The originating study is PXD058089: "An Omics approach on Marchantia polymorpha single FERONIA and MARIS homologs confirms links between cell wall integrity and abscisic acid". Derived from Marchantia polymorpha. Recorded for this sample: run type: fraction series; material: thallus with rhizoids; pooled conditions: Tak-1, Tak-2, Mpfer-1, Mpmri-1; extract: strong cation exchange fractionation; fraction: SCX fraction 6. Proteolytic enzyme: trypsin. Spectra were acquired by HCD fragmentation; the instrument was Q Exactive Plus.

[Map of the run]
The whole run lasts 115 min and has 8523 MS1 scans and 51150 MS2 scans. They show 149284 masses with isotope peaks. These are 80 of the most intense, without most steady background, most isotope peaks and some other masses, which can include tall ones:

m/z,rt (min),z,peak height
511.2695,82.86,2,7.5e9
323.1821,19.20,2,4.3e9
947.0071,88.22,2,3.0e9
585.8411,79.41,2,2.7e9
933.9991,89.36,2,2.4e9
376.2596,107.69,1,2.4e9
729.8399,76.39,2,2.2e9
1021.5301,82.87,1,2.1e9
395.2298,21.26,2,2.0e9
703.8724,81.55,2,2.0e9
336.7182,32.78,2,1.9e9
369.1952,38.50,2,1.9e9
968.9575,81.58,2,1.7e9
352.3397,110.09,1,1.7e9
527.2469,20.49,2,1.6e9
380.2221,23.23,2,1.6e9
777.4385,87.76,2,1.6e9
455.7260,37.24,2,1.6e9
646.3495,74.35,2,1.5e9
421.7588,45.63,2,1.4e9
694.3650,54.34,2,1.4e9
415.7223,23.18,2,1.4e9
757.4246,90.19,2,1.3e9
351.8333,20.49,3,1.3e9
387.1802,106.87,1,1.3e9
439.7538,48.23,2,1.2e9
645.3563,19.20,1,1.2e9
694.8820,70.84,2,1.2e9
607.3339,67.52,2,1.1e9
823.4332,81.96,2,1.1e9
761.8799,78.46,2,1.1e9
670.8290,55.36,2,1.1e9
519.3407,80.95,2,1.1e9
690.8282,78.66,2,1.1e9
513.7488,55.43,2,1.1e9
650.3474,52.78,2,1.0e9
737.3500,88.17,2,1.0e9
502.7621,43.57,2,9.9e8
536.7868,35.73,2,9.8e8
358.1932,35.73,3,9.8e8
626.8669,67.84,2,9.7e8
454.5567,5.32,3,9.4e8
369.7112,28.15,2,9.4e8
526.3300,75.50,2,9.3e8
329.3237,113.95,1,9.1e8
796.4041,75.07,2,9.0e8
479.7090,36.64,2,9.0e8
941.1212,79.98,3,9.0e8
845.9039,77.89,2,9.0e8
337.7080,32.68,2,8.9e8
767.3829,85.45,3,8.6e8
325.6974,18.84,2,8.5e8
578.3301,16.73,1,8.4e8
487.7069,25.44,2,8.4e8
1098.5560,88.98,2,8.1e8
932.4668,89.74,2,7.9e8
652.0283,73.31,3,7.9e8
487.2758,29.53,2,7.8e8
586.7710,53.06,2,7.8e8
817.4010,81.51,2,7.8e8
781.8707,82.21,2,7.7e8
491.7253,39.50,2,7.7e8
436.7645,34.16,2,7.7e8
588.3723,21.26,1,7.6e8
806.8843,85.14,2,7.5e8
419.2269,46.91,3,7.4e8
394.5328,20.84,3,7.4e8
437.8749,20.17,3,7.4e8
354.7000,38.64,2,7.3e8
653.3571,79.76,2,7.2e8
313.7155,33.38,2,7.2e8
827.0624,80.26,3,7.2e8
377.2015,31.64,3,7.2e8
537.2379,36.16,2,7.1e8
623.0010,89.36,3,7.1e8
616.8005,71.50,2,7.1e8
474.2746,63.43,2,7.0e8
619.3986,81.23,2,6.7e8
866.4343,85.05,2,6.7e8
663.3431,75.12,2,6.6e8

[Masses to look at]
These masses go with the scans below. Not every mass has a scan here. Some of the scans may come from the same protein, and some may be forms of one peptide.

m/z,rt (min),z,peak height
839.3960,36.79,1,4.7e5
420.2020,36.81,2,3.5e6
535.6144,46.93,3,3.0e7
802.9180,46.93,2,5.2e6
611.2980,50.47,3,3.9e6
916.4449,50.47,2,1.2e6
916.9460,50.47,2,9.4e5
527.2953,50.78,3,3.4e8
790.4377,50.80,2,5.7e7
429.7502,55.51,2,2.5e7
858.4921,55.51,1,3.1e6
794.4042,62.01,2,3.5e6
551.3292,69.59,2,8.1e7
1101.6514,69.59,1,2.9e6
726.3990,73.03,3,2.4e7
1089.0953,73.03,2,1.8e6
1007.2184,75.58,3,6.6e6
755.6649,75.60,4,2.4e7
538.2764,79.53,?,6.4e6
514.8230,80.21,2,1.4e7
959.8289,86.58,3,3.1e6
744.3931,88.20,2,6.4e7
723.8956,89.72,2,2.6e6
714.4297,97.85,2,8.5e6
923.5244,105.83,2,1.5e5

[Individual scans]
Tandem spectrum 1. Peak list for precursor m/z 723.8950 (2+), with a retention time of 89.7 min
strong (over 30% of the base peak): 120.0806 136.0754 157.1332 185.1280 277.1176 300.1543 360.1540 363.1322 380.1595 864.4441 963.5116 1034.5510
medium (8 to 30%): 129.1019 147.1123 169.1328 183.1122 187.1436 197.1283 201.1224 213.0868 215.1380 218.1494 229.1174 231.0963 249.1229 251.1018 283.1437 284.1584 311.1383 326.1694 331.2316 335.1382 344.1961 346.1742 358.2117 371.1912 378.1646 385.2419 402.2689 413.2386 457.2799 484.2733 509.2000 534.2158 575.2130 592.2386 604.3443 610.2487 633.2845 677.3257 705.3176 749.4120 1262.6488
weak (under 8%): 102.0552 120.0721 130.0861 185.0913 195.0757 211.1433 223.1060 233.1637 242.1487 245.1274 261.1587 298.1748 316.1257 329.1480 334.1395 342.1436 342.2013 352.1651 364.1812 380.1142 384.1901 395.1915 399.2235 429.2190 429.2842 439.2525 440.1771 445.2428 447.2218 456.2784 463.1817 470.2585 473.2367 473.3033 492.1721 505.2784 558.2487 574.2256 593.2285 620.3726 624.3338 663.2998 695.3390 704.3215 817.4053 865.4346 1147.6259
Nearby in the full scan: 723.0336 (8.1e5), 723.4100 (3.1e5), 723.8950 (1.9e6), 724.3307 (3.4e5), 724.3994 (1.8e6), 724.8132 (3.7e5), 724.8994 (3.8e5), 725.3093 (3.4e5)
Peak identities:
y1 147.1123
y2 218.1494
y3 331.2316
y4 402.2689
y5 473.3033
y6 620.3726
y7 749.4120
y8 864.4441
y9 963.5116
y10 1034.5510
y11 1147.6259
y12 1262.6488
b2 185.1280
b3 300.1543
b4 413.2386
b5 484.2733
y1-H2O 129.1019
y1-NH3 130.0861
y2-NH3 201.1224
y4-NH3 385.2419
y5-NH3 456.2784
a2 157.1332
LDL internal 342.2013
DLAV internal 399.2235
DEFA internal 463.1817
imm(E) 102.0552
imm(F) 120.0806
ID: ALDLAVDEFAAIAK
Chance of being right: 0.99
Alternatives: -
Protein: Uncharacterized protein (Mp_3g19350, A0AAF6B2I9)

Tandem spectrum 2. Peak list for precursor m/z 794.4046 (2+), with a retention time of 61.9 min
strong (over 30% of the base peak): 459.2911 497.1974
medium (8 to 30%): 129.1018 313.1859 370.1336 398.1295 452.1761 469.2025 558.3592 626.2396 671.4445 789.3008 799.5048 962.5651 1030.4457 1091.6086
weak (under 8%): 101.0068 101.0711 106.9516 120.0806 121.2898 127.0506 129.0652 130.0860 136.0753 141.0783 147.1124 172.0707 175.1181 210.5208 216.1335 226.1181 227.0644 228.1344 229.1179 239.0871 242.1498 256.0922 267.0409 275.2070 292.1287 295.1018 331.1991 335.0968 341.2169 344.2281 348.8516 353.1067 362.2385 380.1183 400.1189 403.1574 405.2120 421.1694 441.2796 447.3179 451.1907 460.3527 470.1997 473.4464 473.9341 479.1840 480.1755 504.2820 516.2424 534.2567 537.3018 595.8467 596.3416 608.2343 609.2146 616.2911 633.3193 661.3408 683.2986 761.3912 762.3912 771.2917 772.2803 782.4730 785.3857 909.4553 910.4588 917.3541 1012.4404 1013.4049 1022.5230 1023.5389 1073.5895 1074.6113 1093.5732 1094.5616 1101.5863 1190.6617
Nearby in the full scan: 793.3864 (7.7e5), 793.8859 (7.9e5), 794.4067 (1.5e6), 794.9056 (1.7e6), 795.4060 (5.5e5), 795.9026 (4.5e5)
Peak identities:
y1 147.1124
y2 275.2070
y3 362.2385
y4 459.2911
y5 558.3592
y6 671.4445
y7 799.5048
y8 962.5651
y9 1091.6086
y10++ 595.8467
b2 227.0644
b4 398.1295
b5 497.1974
b6 626.2396
b7 789.3008
b8 917.3541
b9 1030.4457
y1-H2O 129.1018
y1-NH3 130.0860
y3-H2O 344.2281
y4-H2O 441.2796
y7-NH3 782.4730
y9-H2O 1073.5895
y9-H2O++ 537.3018
b4-H2O 380.1183
b5-H2O 479.1840
b5-NH3 480.1755
b6-H2O 608.2343
b6-NH3 609.2146
b7-H2O 771.2917
b7-NH3 772.2803
b9-H2O 1012.4404
a3 256.0922
a4 370.1336
a5 469.2025
GN internal 172.0707
SK internal 216.1335
VE internal 229.1179
QL internal 242.1498
YQ internal 292.1287
PSK internal 313.1859
QLV internal 341.2169
EYQ-H2O internal 403.1574
YQL internal 405.2120
EYQ internal 421.1694
YQLV internal 504.2820
EYQL internal 534.2567
imm(Q) 101.0711
imm(Y) 136.0753
ID: [Gln->pyro-Glu]-QDGNVEYQLVPSKK
Chance of being right: 0.99
Alternatives: -
Protein: Uncharacterized protein (Mp_3g19350, A0AAF6B2I9)

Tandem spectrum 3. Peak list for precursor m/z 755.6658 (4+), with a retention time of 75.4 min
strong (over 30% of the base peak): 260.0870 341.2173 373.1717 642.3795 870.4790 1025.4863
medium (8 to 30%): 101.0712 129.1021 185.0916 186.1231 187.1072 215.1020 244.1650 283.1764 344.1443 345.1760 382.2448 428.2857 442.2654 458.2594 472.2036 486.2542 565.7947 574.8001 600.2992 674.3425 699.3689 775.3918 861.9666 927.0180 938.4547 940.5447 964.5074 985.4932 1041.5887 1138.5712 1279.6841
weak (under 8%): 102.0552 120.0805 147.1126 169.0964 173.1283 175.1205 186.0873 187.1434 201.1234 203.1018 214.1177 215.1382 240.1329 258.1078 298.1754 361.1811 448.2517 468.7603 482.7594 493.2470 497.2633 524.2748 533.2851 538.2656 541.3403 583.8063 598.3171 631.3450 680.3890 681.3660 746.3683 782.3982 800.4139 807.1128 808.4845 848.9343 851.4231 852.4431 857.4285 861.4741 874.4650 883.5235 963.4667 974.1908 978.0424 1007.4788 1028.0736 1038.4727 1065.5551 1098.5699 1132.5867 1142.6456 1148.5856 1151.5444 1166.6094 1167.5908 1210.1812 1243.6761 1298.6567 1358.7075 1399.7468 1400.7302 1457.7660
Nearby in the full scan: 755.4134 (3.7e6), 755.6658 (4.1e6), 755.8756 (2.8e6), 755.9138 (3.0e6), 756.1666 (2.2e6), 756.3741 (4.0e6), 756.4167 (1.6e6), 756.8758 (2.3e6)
Peak identities:
y1 147.1126
y2 244.1650
y3 341.2173
y4 442.2654
y5 541.3403
y6 642.3795
y8 883.5235
y9 940.5447
y10 1041.5887
y11 1142.6456
y12 1243.6761
y13 1358.7075
y14 1457.7660
y17++ 870.4790
y18++ 927.0180
y20++ 1028.0736
y24++ 1210.1812
y24+++ 807.1128
b2 215.1020
b3 344.1443
b4 472.2036
b5 600.2992
b8 851.4231
b9 964.5074
b9++ 482.7594
b10 1065.5551
b10++ 533.2851
b11 1166.6094
b11++ 583.8063
b12 1279.6841
b22++ 1132.5867
y1-H2O 129.1021
y17-H2O++ 861.4741
y17-NH3++ 861.9666
b10-H2O++ 524.2748
b11-H2O 1148.5856
b11-H2O++ 574.8001
b12-H2O++ 631.3450
a2 187.1072
TV-CO internal 173.1283
TT-H2O internal 185.0916
GQ internal 186.0873
GK internal 186.1231
IT-CO internal 187.1434
TV internal 201.1234
TT internal 203.1018
IT internal 215.1382
EQ internal 258.1078
PGK internal 283.1764
VTP internal 298.1754
PGKV internal 382.2448
PGKVDT internal 598.3171
imm(Q) 101.0712
imm(E) 102.0552
ID: VDEQKPPGITTLPGKVDTTTGQITVTPPK as its M+1 isotope
Chance of being right: 0.99
Alternatives: -
Protein: Uncharacterized protein (Mp_3g19350, A0AAF6B2I9)

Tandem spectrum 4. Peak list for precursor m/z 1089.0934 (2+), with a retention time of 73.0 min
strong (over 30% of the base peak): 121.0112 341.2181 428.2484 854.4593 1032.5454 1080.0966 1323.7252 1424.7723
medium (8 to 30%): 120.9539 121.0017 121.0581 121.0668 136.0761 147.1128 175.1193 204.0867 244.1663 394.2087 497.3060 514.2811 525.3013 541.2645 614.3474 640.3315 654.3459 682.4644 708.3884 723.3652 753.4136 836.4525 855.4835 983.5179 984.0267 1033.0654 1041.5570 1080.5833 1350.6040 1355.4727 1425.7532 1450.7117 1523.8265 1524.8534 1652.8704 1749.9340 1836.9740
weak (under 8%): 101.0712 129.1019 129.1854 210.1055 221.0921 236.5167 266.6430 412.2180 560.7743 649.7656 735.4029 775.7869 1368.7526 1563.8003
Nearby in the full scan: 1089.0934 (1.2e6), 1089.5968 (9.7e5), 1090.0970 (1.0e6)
Peak identities:
y1 147.1128
y2 244.1663
y3 341.2181
y4 428.2484
y6 614.3474
y9 855.4835
y11 1041.5570
y14 1323.7252
y15 1424.7723
y16 1523.8265
y17 1652.8704
y21++ 984.0267
y22++ 1032.5454
b5 412.2180
b6 525.3013
b7 654.3459
b8 753.4136
b9 854.4593
b19 1749.9340
b20 1836.9740
y1-H2O 129.1019
b5-H2O 394.2087
b8-H2O 735.4029
b9-H2O 836.4525
a6 497.3060
parent-H2O++ 1080.0966
parent-NH3++ 1080.5833
PGGSIE internal 541.2645
ID: LPGGSIEVTPGKGEGAISVSPPK
Chance of being right: 0.99
Alternatives: -
Protein: Uncharacterized protein (Mp_3g19350, A0AAF6B2I9)

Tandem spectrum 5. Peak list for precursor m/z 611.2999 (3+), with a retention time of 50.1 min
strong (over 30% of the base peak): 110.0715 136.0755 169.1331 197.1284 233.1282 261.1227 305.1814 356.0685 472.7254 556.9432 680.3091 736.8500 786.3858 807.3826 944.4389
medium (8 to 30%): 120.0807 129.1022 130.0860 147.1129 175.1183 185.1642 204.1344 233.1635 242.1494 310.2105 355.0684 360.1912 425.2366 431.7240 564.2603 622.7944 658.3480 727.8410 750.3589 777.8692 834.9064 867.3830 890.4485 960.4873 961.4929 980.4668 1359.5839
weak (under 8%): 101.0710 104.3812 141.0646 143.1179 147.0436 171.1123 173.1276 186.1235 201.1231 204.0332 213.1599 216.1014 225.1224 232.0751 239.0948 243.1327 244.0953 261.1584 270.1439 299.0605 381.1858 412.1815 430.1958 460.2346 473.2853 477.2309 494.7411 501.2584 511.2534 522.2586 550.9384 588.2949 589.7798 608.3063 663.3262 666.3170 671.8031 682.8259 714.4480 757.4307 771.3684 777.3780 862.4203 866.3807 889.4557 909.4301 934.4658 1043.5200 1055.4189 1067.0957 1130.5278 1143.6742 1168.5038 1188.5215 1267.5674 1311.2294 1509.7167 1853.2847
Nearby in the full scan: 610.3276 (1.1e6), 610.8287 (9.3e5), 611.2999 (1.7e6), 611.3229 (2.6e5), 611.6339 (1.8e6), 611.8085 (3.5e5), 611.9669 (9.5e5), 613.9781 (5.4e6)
Peak identities:
y1 147.1129
y2 204.1344
y3 305.1814
y5 477.2309
y6 564.2603
y7 663.3262
y8 750.3589
y9 807.3826
y10 944.4389
y10++ 472.7254
y11 1043.5200
y11++ 522.2586
y12 1130.5278
y13++ 622.7944
y14++ 680.3091
y15++ 736.8500
y16++ 786.3858
y17++ 834.9064
y17+++ 556.9432
b2 261.1227
b3 360.1912
b5 588.2949
y1-H2O 129.1022
y1-NH3 130.0860
y2-H2O 186.1235
y14-NH3++ 671.8031
y15-H2O++ 727.8410
y16-H2O++ 777.3780
y16-NH3++ 777.8692
b7-H2O 771.3684
b15-H2O 1509.7167
a2 233.1282
PV-CO internal 169.1331
VI-CO internal 185.1642
PV internal 197.1284
VI internal 213.1599
PVI internal 310.2105
SVHG internal 381.1858
PVID internal 425.2366
IDNS internal 430.1958
imm(H) 110.0715
imm(Y) 136.0755
ID: YPVIDNSVHGSVSGDTGK
Chance of being right: 0.99
Alternatives: -
Protein: Uncharacterized protein (Mp_3g19350, A0AAF6B2I9)

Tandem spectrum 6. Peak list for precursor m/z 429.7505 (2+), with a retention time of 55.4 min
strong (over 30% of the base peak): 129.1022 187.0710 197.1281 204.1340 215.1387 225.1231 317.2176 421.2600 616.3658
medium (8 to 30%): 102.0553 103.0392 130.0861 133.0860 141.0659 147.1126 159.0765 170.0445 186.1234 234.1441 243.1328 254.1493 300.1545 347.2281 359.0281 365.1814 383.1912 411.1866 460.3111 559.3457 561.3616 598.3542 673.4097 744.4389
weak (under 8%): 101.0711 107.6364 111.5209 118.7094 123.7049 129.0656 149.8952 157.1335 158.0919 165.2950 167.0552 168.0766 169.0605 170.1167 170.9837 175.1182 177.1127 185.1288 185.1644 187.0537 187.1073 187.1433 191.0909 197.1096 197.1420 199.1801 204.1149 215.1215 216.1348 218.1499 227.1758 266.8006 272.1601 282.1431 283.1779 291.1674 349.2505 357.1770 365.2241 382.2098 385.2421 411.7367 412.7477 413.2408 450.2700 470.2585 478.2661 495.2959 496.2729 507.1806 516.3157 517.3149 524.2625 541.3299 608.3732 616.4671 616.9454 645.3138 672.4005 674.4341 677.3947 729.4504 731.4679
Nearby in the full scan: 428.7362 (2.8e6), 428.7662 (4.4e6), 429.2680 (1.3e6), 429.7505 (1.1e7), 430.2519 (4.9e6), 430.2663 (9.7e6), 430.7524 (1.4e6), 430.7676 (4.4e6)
Peak identities:
y1 147.1126
y2 204.1340
y3 317.2176
y5 559.3457
y6 616.3658
y7 729.4504
y7++ 365.2241
b2 243.1328
b3 300.1545
y1-H2O 129.1022
y1-NH3 130.0861
y2-H2O 186.1234
y2-NH3 187.1073
y5-H2O 541.3299
y6-H2O 598.3542
b2-H2O 225.1231
b3-H2O 282.1431
b4-H2O 411.1866
a1 102.0553
a2 215.1387
a3 272.1601
GE-CO internal 159.0765
GE-H2O internal 169.0605
GE internal 187.0710
IL-CO internal 199.1801
IL internal 227.1758
LGEI internal 413.2408
ID: ELGEILGK
Chance of being right: 0.99
Alternatives: -
Protein: Uncharacterized protein (Mp_3g19350, A0AAF6B2I9)

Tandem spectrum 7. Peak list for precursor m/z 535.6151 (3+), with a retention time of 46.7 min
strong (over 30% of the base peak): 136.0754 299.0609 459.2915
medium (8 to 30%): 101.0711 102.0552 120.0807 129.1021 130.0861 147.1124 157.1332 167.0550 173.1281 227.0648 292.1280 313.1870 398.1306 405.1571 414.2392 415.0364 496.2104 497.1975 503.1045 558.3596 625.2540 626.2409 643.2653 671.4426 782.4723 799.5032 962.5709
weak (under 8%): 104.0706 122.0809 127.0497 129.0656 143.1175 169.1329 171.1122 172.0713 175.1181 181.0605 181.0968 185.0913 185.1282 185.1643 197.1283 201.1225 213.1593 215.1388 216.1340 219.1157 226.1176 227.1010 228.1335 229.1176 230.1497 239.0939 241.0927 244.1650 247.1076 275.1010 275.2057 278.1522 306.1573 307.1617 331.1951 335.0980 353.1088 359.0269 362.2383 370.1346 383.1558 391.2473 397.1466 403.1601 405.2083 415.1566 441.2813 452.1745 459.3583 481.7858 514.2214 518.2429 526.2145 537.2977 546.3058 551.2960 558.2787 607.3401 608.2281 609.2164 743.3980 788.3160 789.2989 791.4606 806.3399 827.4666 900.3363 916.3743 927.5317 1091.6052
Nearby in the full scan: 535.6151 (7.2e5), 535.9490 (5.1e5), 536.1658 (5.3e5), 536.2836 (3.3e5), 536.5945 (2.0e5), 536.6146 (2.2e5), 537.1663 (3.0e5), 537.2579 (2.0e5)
Compared with scan 2, this peptide measures about 17.03 Da heavier. The peaks in common include scan 2's y2, y3, y4, y5, y6, y7, y8 and y9. Moved by the same mass: that scan's b4 to 415.1566, b5 to 514.2214, b6 to 643.2653.
Peak identities:
y1 147.1124
y2 275.2057
y3 362.2383
y4 459.2915
y4++ 230.1497
y5 558.3596
y6 671.4426
y7 799.5032
y8 962.5709
y8++ 481.7858
y9 1091.6052
y9++ 546.3058
b4 415.1566
b5 514.2214
b6 643.2653
y1-H2O 129.1021
y1-NH3 130.0861
y4-H2O 441.2813
y7-NH3 782.4723
y7-H2O++ 391.2473
y9-H2O++ 537.2977
b2-NH3 227.0648
b4-H2O 397.1466
b4-NH3 398.1306
b5-H2O 496.2104
b5-NH3 497.1975
b6-H2O 625.2540
b6-NH3 626.2409
b7-H2O 788.3160
b7-NH3 789.2989
b8-H2O 916.3743
a1 101.0711
VP-CO internal 169.1329
GN internal 172.0713
PS internal 185.0913
LV-CO internal 185.1643
VP internal 197.1283
VE-CO internal 201.1225
LV internal 213.1593
SK internal 216.1340
VE internal 229.1176
YQ internal 292.1280
PSK internal 313.1870
imm(E) 102.0552
imm(Y) 136.0754
ID: QDGNVEYQLVPSKK
Chance of being right: 0.99
Alternatives: -
Protein: Uncharacterized protein (Mp_3g19350, A0AAF6B2I9)

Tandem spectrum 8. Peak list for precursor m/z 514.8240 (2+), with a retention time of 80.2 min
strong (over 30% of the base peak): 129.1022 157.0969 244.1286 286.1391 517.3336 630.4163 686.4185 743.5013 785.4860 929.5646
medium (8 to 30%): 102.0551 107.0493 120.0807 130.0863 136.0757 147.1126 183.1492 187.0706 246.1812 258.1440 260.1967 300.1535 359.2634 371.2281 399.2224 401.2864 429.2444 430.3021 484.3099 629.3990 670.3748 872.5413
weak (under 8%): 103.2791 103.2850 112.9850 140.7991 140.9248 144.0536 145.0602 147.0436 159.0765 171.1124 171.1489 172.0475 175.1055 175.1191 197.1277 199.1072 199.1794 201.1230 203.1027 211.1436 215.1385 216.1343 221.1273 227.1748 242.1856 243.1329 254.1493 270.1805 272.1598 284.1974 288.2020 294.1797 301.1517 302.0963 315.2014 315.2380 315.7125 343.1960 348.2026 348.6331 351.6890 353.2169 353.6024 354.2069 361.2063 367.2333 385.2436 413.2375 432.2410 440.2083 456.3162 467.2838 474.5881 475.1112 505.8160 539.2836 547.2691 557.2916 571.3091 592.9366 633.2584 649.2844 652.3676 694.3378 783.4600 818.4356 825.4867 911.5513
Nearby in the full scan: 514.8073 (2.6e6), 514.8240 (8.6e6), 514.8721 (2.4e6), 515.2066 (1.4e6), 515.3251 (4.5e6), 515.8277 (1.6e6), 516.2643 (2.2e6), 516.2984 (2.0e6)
Peak identities:
y1 147.1126
y2 260.1967
y3 359.2634
y4 430.3021
y5 517.3336
y6 630.4163
y6++ 315.7125
y7 743.5013
y8 872.5413
y9 929.5646
b2 157.0969
b3 286.1391
b4 399.2224
b7 670.3748
y1-NH3 130.0863
y2-H2O 242.1856
y9-H2O 911.5513
b7-H2O 652.3676
a2 129.1022
a3 258.1440
a4 371.2281
parent-H2O++ 505.8160
SA internal 159.0765
AV internal 171.1124
GE internal 187.0706
LI-CO internal 199.1794
IS internal 201.1230
EL-CO internal 215.1385
LI internal 227.1748
EL internal 243.1329
ISA-H2O internal 254.1493
ISA internal 272.1598
AVL internal 284.1974
GEL internal 300.1535
LISA internal 385.2436
GELI internal 413.2375
imm(E) 102.0551
ID: VGELISAVLK
Chance of being right: 0.90
Alternatives: -
Protein: Uncharacterized protein (Mp_3g19350, A0AAF6B2I9)

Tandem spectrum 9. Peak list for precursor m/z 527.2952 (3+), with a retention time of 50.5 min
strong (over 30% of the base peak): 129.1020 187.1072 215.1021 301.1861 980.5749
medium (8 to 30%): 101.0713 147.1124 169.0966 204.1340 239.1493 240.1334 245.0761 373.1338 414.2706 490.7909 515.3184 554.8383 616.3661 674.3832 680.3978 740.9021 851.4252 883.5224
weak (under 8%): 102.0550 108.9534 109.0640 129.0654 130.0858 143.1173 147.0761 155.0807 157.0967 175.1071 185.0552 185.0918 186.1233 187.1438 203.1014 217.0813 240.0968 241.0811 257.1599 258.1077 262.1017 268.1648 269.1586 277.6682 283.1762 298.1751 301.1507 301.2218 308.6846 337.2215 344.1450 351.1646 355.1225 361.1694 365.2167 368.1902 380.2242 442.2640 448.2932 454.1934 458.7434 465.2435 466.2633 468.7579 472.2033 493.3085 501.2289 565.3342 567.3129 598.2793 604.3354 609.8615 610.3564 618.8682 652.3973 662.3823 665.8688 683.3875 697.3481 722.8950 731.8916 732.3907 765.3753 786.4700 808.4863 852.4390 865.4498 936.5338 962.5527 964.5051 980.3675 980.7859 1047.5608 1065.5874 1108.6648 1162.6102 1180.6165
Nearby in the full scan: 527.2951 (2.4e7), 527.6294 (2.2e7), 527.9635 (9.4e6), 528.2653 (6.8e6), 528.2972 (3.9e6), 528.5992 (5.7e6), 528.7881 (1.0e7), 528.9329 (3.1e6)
Peak identities:
y1 147.1124
y2 204.1340
y3 301.1861
y4 414.2706
y5 515.3184
y6 616.3661
y6++ 308.6846
y8 786.4700
y9 883.5224
y9++ 442.2640
y10 980.5749
y10++ 490.7909
y11 1108.6648
y11++ 554.8383
y12++ 618.8682
y13++ 683.3875
y14++ 740.9021
b2 215.1021
b3 344.1450
b4 472.2033
b6 697.3481
b8 851.4252
b9 964.5051
y1-H2O 129.1020
y1-NH3 130.0858
y2-H2O 186.1233
y3-H2O 283.1762
y12-H2O++ 609.8615
y12-NH3++ 610.3564
y13-H2O++ 674.3832
y14-H2O++ 731.8916
y14-NH3++ 732.3907
b4-H2O 454.1934
a2 187.1072
PG internal 155.0807
TT-CO internal 175.1071
TT-H2O internal 185.0918
TT internal 203.1014
DE-CO internal 217.0813
EQ-H2O internal 240.0968
DE internal 245.0761
QK internal 257.1599
EQ internal 258.1077
PGI internal 268.1648
DEQ-H2O internal 355.1225
PPGI internal 365.2167
DEQ internal 373.1338
PPGIT internal 466.2633
DEQK internal 501.2289
PPGITT internal 567.3129
imm(Q) 101.0713
imm(E) 102.0550
ID: VDEQKPPGITTLPGK
Chance of being right: 0.99
Alternatives: -
Protein: Uncharacterized protein (Mp_3g19350, A0AAF6B2I9)

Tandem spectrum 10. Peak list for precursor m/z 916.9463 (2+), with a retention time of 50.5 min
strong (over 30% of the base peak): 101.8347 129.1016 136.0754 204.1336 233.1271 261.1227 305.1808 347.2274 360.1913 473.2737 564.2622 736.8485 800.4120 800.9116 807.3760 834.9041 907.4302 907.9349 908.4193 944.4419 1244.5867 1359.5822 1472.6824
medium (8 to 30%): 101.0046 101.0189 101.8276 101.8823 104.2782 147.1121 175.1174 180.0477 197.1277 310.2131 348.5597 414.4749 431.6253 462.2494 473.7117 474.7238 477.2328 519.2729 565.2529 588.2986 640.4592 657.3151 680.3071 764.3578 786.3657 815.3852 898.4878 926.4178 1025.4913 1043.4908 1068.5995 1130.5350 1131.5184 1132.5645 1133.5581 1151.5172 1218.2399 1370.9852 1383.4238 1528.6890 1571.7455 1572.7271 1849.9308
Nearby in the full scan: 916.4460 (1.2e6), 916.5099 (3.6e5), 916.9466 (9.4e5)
Peak identities:
y1 147.1121
y2 204.1336
y3 305.1808
y5 477.2328
y6 564.2622
y9 807.3760
y10 944.4419
y11 1043.4908
y12 1130.5350
y13 1244.5867
y14++ 680.3071
y15 1472.6824
y15++ 736.8485
y16 1571.7455
y17++ 834.9041
b2 261.1227
b3 360.1913
b4 473.2737
b5 588.2986
b9 1025.4913
b15++ 764.3578
y1-H2O 129.1016
y10-H2O 926.4178
a2 233.1271
parent-H2O++ 907.4302
parent-NH3++ 907.9349
PV internal 197.1277
PVI internal 310.2131
imm(Y) 136.0754
ID: YPVIDNSVHGSVSGDTGK as its M+1 isotope
Chance of being right: 0.99
Alternatives: -
Protein: Uncharacterized protein (Mp_3g19350, A0AAF6B2I9)

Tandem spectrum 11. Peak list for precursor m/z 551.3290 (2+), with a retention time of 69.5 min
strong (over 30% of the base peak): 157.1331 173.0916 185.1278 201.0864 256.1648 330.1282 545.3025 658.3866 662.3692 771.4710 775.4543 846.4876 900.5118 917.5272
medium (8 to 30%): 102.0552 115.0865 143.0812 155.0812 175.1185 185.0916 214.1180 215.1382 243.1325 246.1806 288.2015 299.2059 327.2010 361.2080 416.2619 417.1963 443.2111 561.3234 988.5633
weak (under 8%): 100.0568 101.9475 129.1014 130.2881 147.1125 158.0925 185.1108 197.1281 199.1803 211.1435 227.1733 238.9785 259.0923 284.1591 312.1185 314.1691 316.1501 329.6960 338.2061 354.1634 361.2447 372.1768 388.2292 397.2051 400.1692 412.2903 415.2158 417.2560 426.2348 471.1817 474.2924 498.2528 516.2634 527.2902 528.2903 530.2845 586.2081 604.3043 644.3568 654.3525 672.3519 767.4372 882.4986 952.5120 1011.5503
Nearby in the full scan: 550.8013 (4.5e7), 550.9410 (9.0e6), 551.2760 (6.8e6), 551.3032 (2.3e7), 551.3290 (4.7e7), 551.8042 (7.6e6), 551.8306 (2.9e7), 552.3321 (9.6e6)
Peak identities:
y1 147.1125
y2 246.1806
y3 361.2080
y4 474.2924
y5 561.3234
y6 662.3692
y7 775.4543
y7++ 388.2292
y8 846.4876
y9 917.5272
y10 988.5633
b2 185.1278
b3 256.1648
b4 327.2010
y1-H2O 129.1014
y6-H2O 644.3568
a2 157.1331
a4 299.2059
AA-CO internal 115.0865
AA internal 143.0812
IT-H2O internal 197.1281
AAA internal 214.1180
IT internal 215.1382
SLD internal 316.1501
SLDV internal 415.2158
TSLD internal 417.1963
ID: LAAAITSLDVK
Chance of being right: 0.99
Alternatives: -
Protein: Uncharacterized protein (Mp_3g19350, A0AAF6B2I9)
Likely co-fragmented peptide: AEELLEQLR (2+), giving y1 175.1185, b2 201.0864, y2 288.2015, b3 330.1282, y3 416.2619, b4 443.2111, y4 545.3025, y5 658.3866, y6 771.4710, y7 900.5118

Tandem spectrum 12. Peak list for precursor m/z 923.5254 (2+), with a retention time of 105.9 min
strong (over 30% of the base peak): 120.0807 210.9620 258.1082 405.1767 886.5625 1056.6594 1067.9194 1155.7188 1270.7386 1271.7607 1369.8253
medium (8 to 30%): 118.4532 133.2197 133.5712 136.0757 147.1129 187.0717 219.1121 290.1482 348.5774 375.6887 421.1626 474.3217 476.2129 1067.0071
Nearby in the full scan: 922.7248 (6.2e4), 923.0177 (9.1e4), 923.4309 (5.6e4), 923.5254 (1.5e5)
Peak identities:
y1 147.1129
y4 474.3217
y8 886.5625
y10 1056.6594
y11 1155.7188
y12 1270.7386
y13 1369.8253
b2 187.0717
b3 258.1082
b4 405.1767
b5 476.2129
AF internal 219.1121
AAF internal 290.1482
imm(F) 120.0807
ID: DAAFAVDVAVDALITLLK as its M+1 isotope
Chance of being right: 0.99
Alternatives: -
Protein: Uncharacterized protein (Mp_3g19350, A0AAF6B2I9)

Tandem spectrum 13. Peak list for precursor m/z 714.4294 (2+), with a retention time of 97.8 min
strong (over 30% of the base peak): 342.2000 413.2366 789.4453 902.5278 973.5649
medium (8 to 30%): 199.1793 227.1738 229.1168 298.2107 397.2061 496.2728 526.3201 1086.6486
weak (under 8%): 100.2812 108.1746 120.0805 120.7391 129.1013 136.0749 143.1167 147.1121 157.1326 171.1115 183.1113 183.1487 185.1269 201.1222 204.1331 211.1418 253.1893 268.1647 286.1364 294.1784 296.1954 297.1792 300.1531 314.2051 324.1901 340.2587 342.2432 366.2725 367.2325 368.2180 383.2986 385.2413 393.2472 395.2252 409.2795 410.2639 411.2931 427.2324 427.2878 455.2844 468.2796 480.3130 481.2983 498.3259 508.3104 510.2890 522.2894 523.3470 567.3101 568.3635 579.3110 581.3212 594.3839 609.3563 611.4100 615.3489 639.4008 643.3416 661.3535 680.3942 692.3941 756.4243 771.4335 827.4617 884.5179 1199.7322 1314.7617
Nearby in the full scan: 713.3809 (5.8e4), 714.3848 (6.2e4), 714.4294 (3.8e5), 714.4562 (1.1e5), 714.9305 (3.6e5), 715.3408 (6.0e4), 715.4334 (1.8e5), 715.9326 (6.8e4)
Peak identities:
y1 147.1121
y2 294.1784
y3 393.2472
y4 522.2894
y5 579.3110
y6 692.3941
y7 789.4453
y7++ 395.2252
y8 902.5278
y9 973.5649
y10 1086.6486
y11 1199.7322
y12 1314.7617
b2 229.1168
b3 342.2000
b4 455.2844
b5 526.3201
b6 639.4008
y1-H2O 129.1013
y7-H2O 771.4335
y8-H2O 884.5179
b3-H2O 324.1901
b5-H2O 508.3104
a2 201.1222
a3 314.2051
a4 427.2878
a5 498.3259
a6 611.4100
LG-CO internal 143.1167
IA-CO internal 157.1326
LG internal 171.1115
LP-CO internal 183.1487
IA internal 185.1269
LI-CO internal 199.1793
LP internal 211.1418
LI internal 227.1738
PLG internal 268.1647
GEV internal 286.1364
LIA internal 298.2107
LGE internal 300.1531
PLGE internal 397.2061
LIAL internal 411.2931
DLIA internal 413.2366
PLGEV internal 496.2728
PLGEVF internal 643.3416
imm(F) 120.0805
ID: IDLIALPLGEVFK
Chance of being right: 0.99
Alternatives: -
Protein: Uncharacterized protein (Mp_3g19350, A0AAF6B2I9)

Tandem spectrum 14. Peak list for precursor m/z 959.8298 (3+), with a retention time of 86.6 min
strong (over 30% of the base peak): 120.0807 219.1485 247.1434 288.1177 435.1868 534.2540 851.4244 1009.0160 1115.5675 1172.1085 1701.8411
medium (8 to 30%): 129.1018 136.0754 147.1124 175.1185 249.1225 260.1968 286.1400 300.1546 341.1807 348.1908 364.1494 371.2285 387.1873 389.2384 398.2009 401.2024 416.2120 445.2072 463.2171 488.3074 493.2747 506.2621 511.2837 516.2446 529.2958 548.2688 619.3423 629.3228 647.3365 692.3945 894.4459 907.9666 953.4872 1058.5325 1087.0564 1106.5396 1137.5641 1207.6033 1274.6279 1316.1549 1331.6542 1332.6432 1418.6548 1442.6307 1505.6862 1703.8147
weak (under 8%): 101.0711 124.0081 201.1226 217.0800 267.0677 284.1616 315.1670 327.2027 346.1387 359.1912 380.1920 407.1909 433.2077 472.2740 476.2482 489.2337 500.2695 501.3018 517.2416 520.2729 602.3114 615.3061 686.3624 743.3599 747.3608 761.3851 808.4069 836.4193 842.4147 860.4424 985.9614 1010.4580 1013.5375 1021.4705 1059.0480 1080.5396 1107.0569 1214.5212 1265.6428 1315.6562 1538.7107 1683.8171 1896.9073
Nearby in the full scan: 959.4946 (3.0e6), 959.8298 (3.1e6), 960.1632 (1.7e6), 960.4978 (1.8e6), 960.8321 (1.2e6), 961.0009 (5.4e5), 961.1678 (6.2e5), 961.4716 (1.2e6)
Peak identities:
y1 147.1124
y2 260.1968
y3 389.2384
y4 488.3074
y6 692.3945
y8 894.4459
y11 1137.5641
y12 1274.6279
y13 1331.6542
y17 1701.8411
y17++ 851.4244
y18++ 907.9666
y20++ 1009.0160
y22++ 1087.0564
y23++ 1115.5675
y24++ 1172.1085
y27++ 1315.6562
b2 247.1434
b3 348.1908
b4 463.2171
b5 534.2540
b6 647.3365
b8 761.3851
b9 860.4424
y1-H2O 129.1018
y3-H2O 371.2285
y17-H2O 1683.8171
y17-H2O++ 842.4147
y23-NH3++ 1107.0569
b4-H2O 445.2072
b5-H2O 516.2446
b6-H2O 629.3228
a2 219.1485
a5 506.2621
a6 619.3423
parent-H2O+++ 953.4872
VT internal 201.1226
TD internal 217.0800
FT internal 249.1225
PVS internal 284.1616
TDA internal 288.1177
DAI internal 300.1546
GGVT internal 315.1670
IGGV internal 327.2027
FTD-H2O internal 346.1387
GVTT internal 359.1912
FTD internal 364.1494
TDAI internal 401.2024
GFVE internal 433.2077
FTDA internal 435.1868
imm(F) 120.0807
y27++ iso1 1316.1549
ID: VFTDAIGGVTTLPVSSGHGSVSDGFVEIK as its M+1 isotope
Chance of being right: 0.99
Alternatives: -
Protein: Uncharacterized protein (Mp_3g19350, A0AAF6B2I9)

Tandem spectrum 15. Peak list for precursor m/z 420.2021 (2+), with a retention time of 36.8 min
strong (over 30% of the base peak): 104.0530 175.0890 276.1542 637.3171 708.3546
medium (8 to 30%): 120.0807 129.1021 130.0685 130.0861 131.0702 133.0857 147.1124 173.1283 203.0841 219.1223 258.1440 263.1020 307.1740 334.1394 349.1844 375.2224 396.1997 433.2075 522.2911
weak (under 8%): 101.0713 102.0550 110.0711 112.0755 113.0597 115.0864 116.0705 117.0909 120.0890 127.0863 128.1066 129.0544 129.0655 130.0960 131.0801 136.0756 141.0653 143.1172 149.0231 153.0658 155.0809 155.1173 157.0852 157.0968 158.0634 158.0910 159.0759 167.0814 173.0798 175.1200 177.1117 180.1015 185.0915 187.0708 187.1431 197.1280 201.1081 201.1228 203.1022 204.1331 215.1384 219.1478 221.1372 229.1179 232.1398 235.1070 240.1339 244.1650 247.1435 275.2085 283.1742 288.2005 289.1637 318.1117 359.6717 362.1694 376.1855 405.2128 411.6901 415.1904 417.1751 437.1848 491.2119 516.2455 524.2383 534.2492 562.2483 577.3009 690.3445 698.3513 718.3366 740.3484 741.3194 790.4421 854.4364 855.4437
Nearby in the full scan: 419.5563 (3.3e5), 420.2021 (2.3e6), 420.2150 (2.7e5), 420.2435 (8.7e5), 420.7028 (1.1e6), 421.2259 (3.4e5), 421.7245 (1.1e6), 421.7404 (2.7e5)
Peak identities:
y1 147.1124
y2 276.1542
y3 375.2224
y4 522.2911
y5 637.3171
y6 708.3546
b2 203.0841
b3 318.1117
y1-H2O 129.1021
y1-NH3 130.0861
y2-H2O 258.1440
y6-H2O 690.3445
a2 175.0890
parent-NH3++ 411.6901
AD-CO internal 159.0759
AD internal 187.0708
VE-CO internal 201.1228
FV-CO internal 219.1478
VE internal 229.1179
DF-CO internal 235.1070
FV internal 247.1435
DF internal 263.1020
ADF internal 334.1394
DFV internal 362.1694
FVE internal 376.1855
ADFV internal 433.2075
DFVE internal 491.2119
imm(E) 102.0550
imm(M) 104.0530
imm(F) 120.0807
ID: MADFVEK
Chance of being right: 0.99
Alternatives: -
Protein: Uncharacterized protein (Mp_3g19350, A0AAF6B2I9)

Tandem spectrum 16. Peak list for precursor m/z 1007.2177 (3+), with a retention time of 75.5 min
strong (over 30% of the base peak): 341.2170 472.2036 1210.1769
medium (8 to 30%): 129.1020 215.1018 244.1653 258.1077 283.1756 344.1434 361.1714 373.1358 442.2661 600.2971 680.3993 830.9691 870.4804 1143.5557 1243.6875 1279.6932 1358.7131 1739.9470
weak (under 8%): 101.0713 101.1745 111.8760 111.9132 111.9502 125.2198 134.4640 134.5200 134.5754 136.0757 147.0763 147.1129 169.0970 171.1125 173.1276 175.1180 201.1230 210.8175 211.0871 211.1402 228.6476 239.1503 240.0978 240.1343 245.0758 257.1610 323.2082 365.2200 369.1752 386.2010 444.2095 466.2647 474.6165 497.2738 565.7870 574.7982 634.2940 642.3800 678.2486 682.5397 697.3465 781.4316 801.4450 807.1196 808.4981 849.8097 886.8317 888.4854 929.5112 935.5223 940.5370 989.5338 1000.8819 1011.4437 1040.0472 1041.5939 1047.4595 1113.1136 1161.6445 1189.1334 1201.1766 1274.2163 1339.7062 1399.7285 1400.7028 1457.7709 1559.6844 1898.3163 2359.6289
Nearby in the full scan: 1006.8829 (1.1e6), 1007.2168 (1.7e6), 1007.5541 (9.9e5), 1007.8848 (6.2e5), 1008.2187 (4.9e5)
Peak identities:
y1 147.1129
y2 244.1653
y3 341.2170
y3++ 171.1125
y4 442.2661
y6 642.3800
y9 940.5370
y10 1041.5939
y12 1243.6875
y13 1358.7131
y14 1457.7709
y17 1739.9470
y17++ 870.4804
y22++ 1113.1136
y23++ 1161.6445
y24++ 1210.1769
y25++ 1274.2163
y27+++ 935.5223
b2 215.1018
b3 344.1434
b4 472.2036
b5 600.2971
b6 697.3465
b12 1279.6932
b15++ 781.4316
b16++ 830.9691
b17++ 888.4854
b19++ 989.5338
b20++ 1040.0472
b23++ 1189.1334
b26++ 1339.7062
y1-H2O 129.1020
y3-H2O 323.2082
y24-H2O++ 1201.1766
b11-H2O++ 574.7982
a4 444.2095
parent-H2O+++ 1000.8819
TV-CO internal 173.1276
TV internal 201.1230
EQ-H2O internal 240.0978
DE internal 245.0758
QK internal 257.1610
EQ internal 258.1077
PGK internal 283.1756
TTTG internal 361.1714
PPGI internal 365.2200
DEQ internal 373.1358
EQK internal 386.2010
PPGIT internal 466.2647
PGKVD internal 497.2738
imm(Q) 101.0713
ID: VDEQKPPGITTLPGKVDTTTGQITVTPPK as its M+1 isotope
Chance of being right: 0.99
Alternatives: -
Protein: Uncharacterized protein (Mp_3g19350, A0AAF6B2I9)

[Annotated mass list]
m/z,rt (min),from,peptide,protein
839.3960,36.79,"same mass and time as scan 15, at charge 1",MADFVEK,Uncharacterized protein (A0AAF6B2I9)
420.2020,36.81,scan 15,MADFVEK,Uncharacterized protein (A0AAF6B2I9)
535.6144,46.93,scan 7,QDGNVEYQLVPSKK,Uncharacterized protein (A0AAF6B2I9)
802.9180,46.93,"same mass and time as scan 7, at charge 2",QDGNVEYQLVPSKK,Uncharacterized protein (A0AAF6B2I9)
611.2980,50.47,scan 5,YPVIDNSVHGSVSGDTGK,Uncharacterized protein (A0AAF6B2I9)
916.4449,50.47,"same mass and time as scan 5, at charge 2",YPVIDNSVHGSVSGDTGK,Uncharacterized protein (A0AAF6B2I9)
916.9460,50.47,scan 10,YPVIDNSVHGSVSGDTGK as its M+1 isotope,Uncharacterized protein (A0AAF6B2I9)
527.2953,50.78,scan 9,VDEQKPPGITTLPGK,Uncharacterized protein (A0AAF6B2I9)
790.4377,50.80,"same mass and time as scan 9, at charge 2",VDEQKPPGITTLPGK,Uncharacterized protein (A0AAF6B2I9)
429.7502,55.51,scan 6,ELGEILGK,Uncharacterized protein (A0AAF6B2I9)
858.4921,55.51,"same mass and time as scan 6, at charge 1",ELGEILGK,Uncharacterized protein (A0AAF6B2I9)
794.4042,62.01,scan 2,[Gln->pyro-Glu]-QDGNVEYQLVPSKK,Uncharacterized protein (A0AAF6B2I9)
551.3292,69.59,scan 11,LAAAITSLDVK,Uncharacterized protein (A0AAF6B2I9)
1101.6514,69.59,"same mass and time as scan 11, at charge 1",LAAAITSLDVK,Uncharacterized protein (A0AAF6B2I9)
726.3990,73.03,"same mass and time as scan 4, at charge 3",LPGGSIEVTPGKGEGAISVSPPK,Uncharacterized protein (A0AAF6B2I9)
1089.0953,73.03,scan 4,LPGGSIEVTPGKGEGAISVSPPK,Uncharacterized protein (A0AAF6B2I9)
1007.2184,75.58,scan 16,VDEQKPPGITTLPGKVDTTTGQITVTPPK as its M+1 isotope,Uncharacterized protein (A0AAF6B2I9)
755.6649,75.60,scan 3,VDEQKPPGITTLPGKVDTTTGQITVTPPK as its M+1 isotope,Uncharacterized protein (A0AAF6B2I9)
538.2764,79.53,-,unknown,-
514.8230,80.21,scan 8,VGELISAVLK,Uncharacterized protein (A0AAF6B2I9)
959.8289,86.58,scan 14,VFTDAIGGVTTLPVSSGHGSVSDGFVEIK as its M+1 isotope,Uncharacterized protein (A0AAF6B2I9)
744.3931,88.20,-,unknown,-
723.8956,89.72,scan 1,ALDLAVDEFAAIAK,Uncharacterized protein (A0AAF6B2I9)
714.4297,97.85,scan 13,IDLIALPLGEVFK,Uncharacterized protein (A0AAF6B2I9)
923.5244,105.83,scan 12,DAAFAVDVAVDALITLLK as its M+1 isotope,Uncharacterized protein (A0AAF6B2I9)

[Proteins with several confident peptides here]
- Scans 1, 2, 3, 4, 5, 6, 7, 8, 9, 10, 11, 12, 13, 14, 15 and 16: 13 peptides of Uncharacterized protein (Mp_3g19350, A0AAF6B2I9). These scans cover residues 80-93, 181-194, 226-233, 260-266, 406-415, 605-646, 862-879, 922-939, 1084-1094, 1130-1144, 1205-1233 and 1997-2019 of its 3118 residues.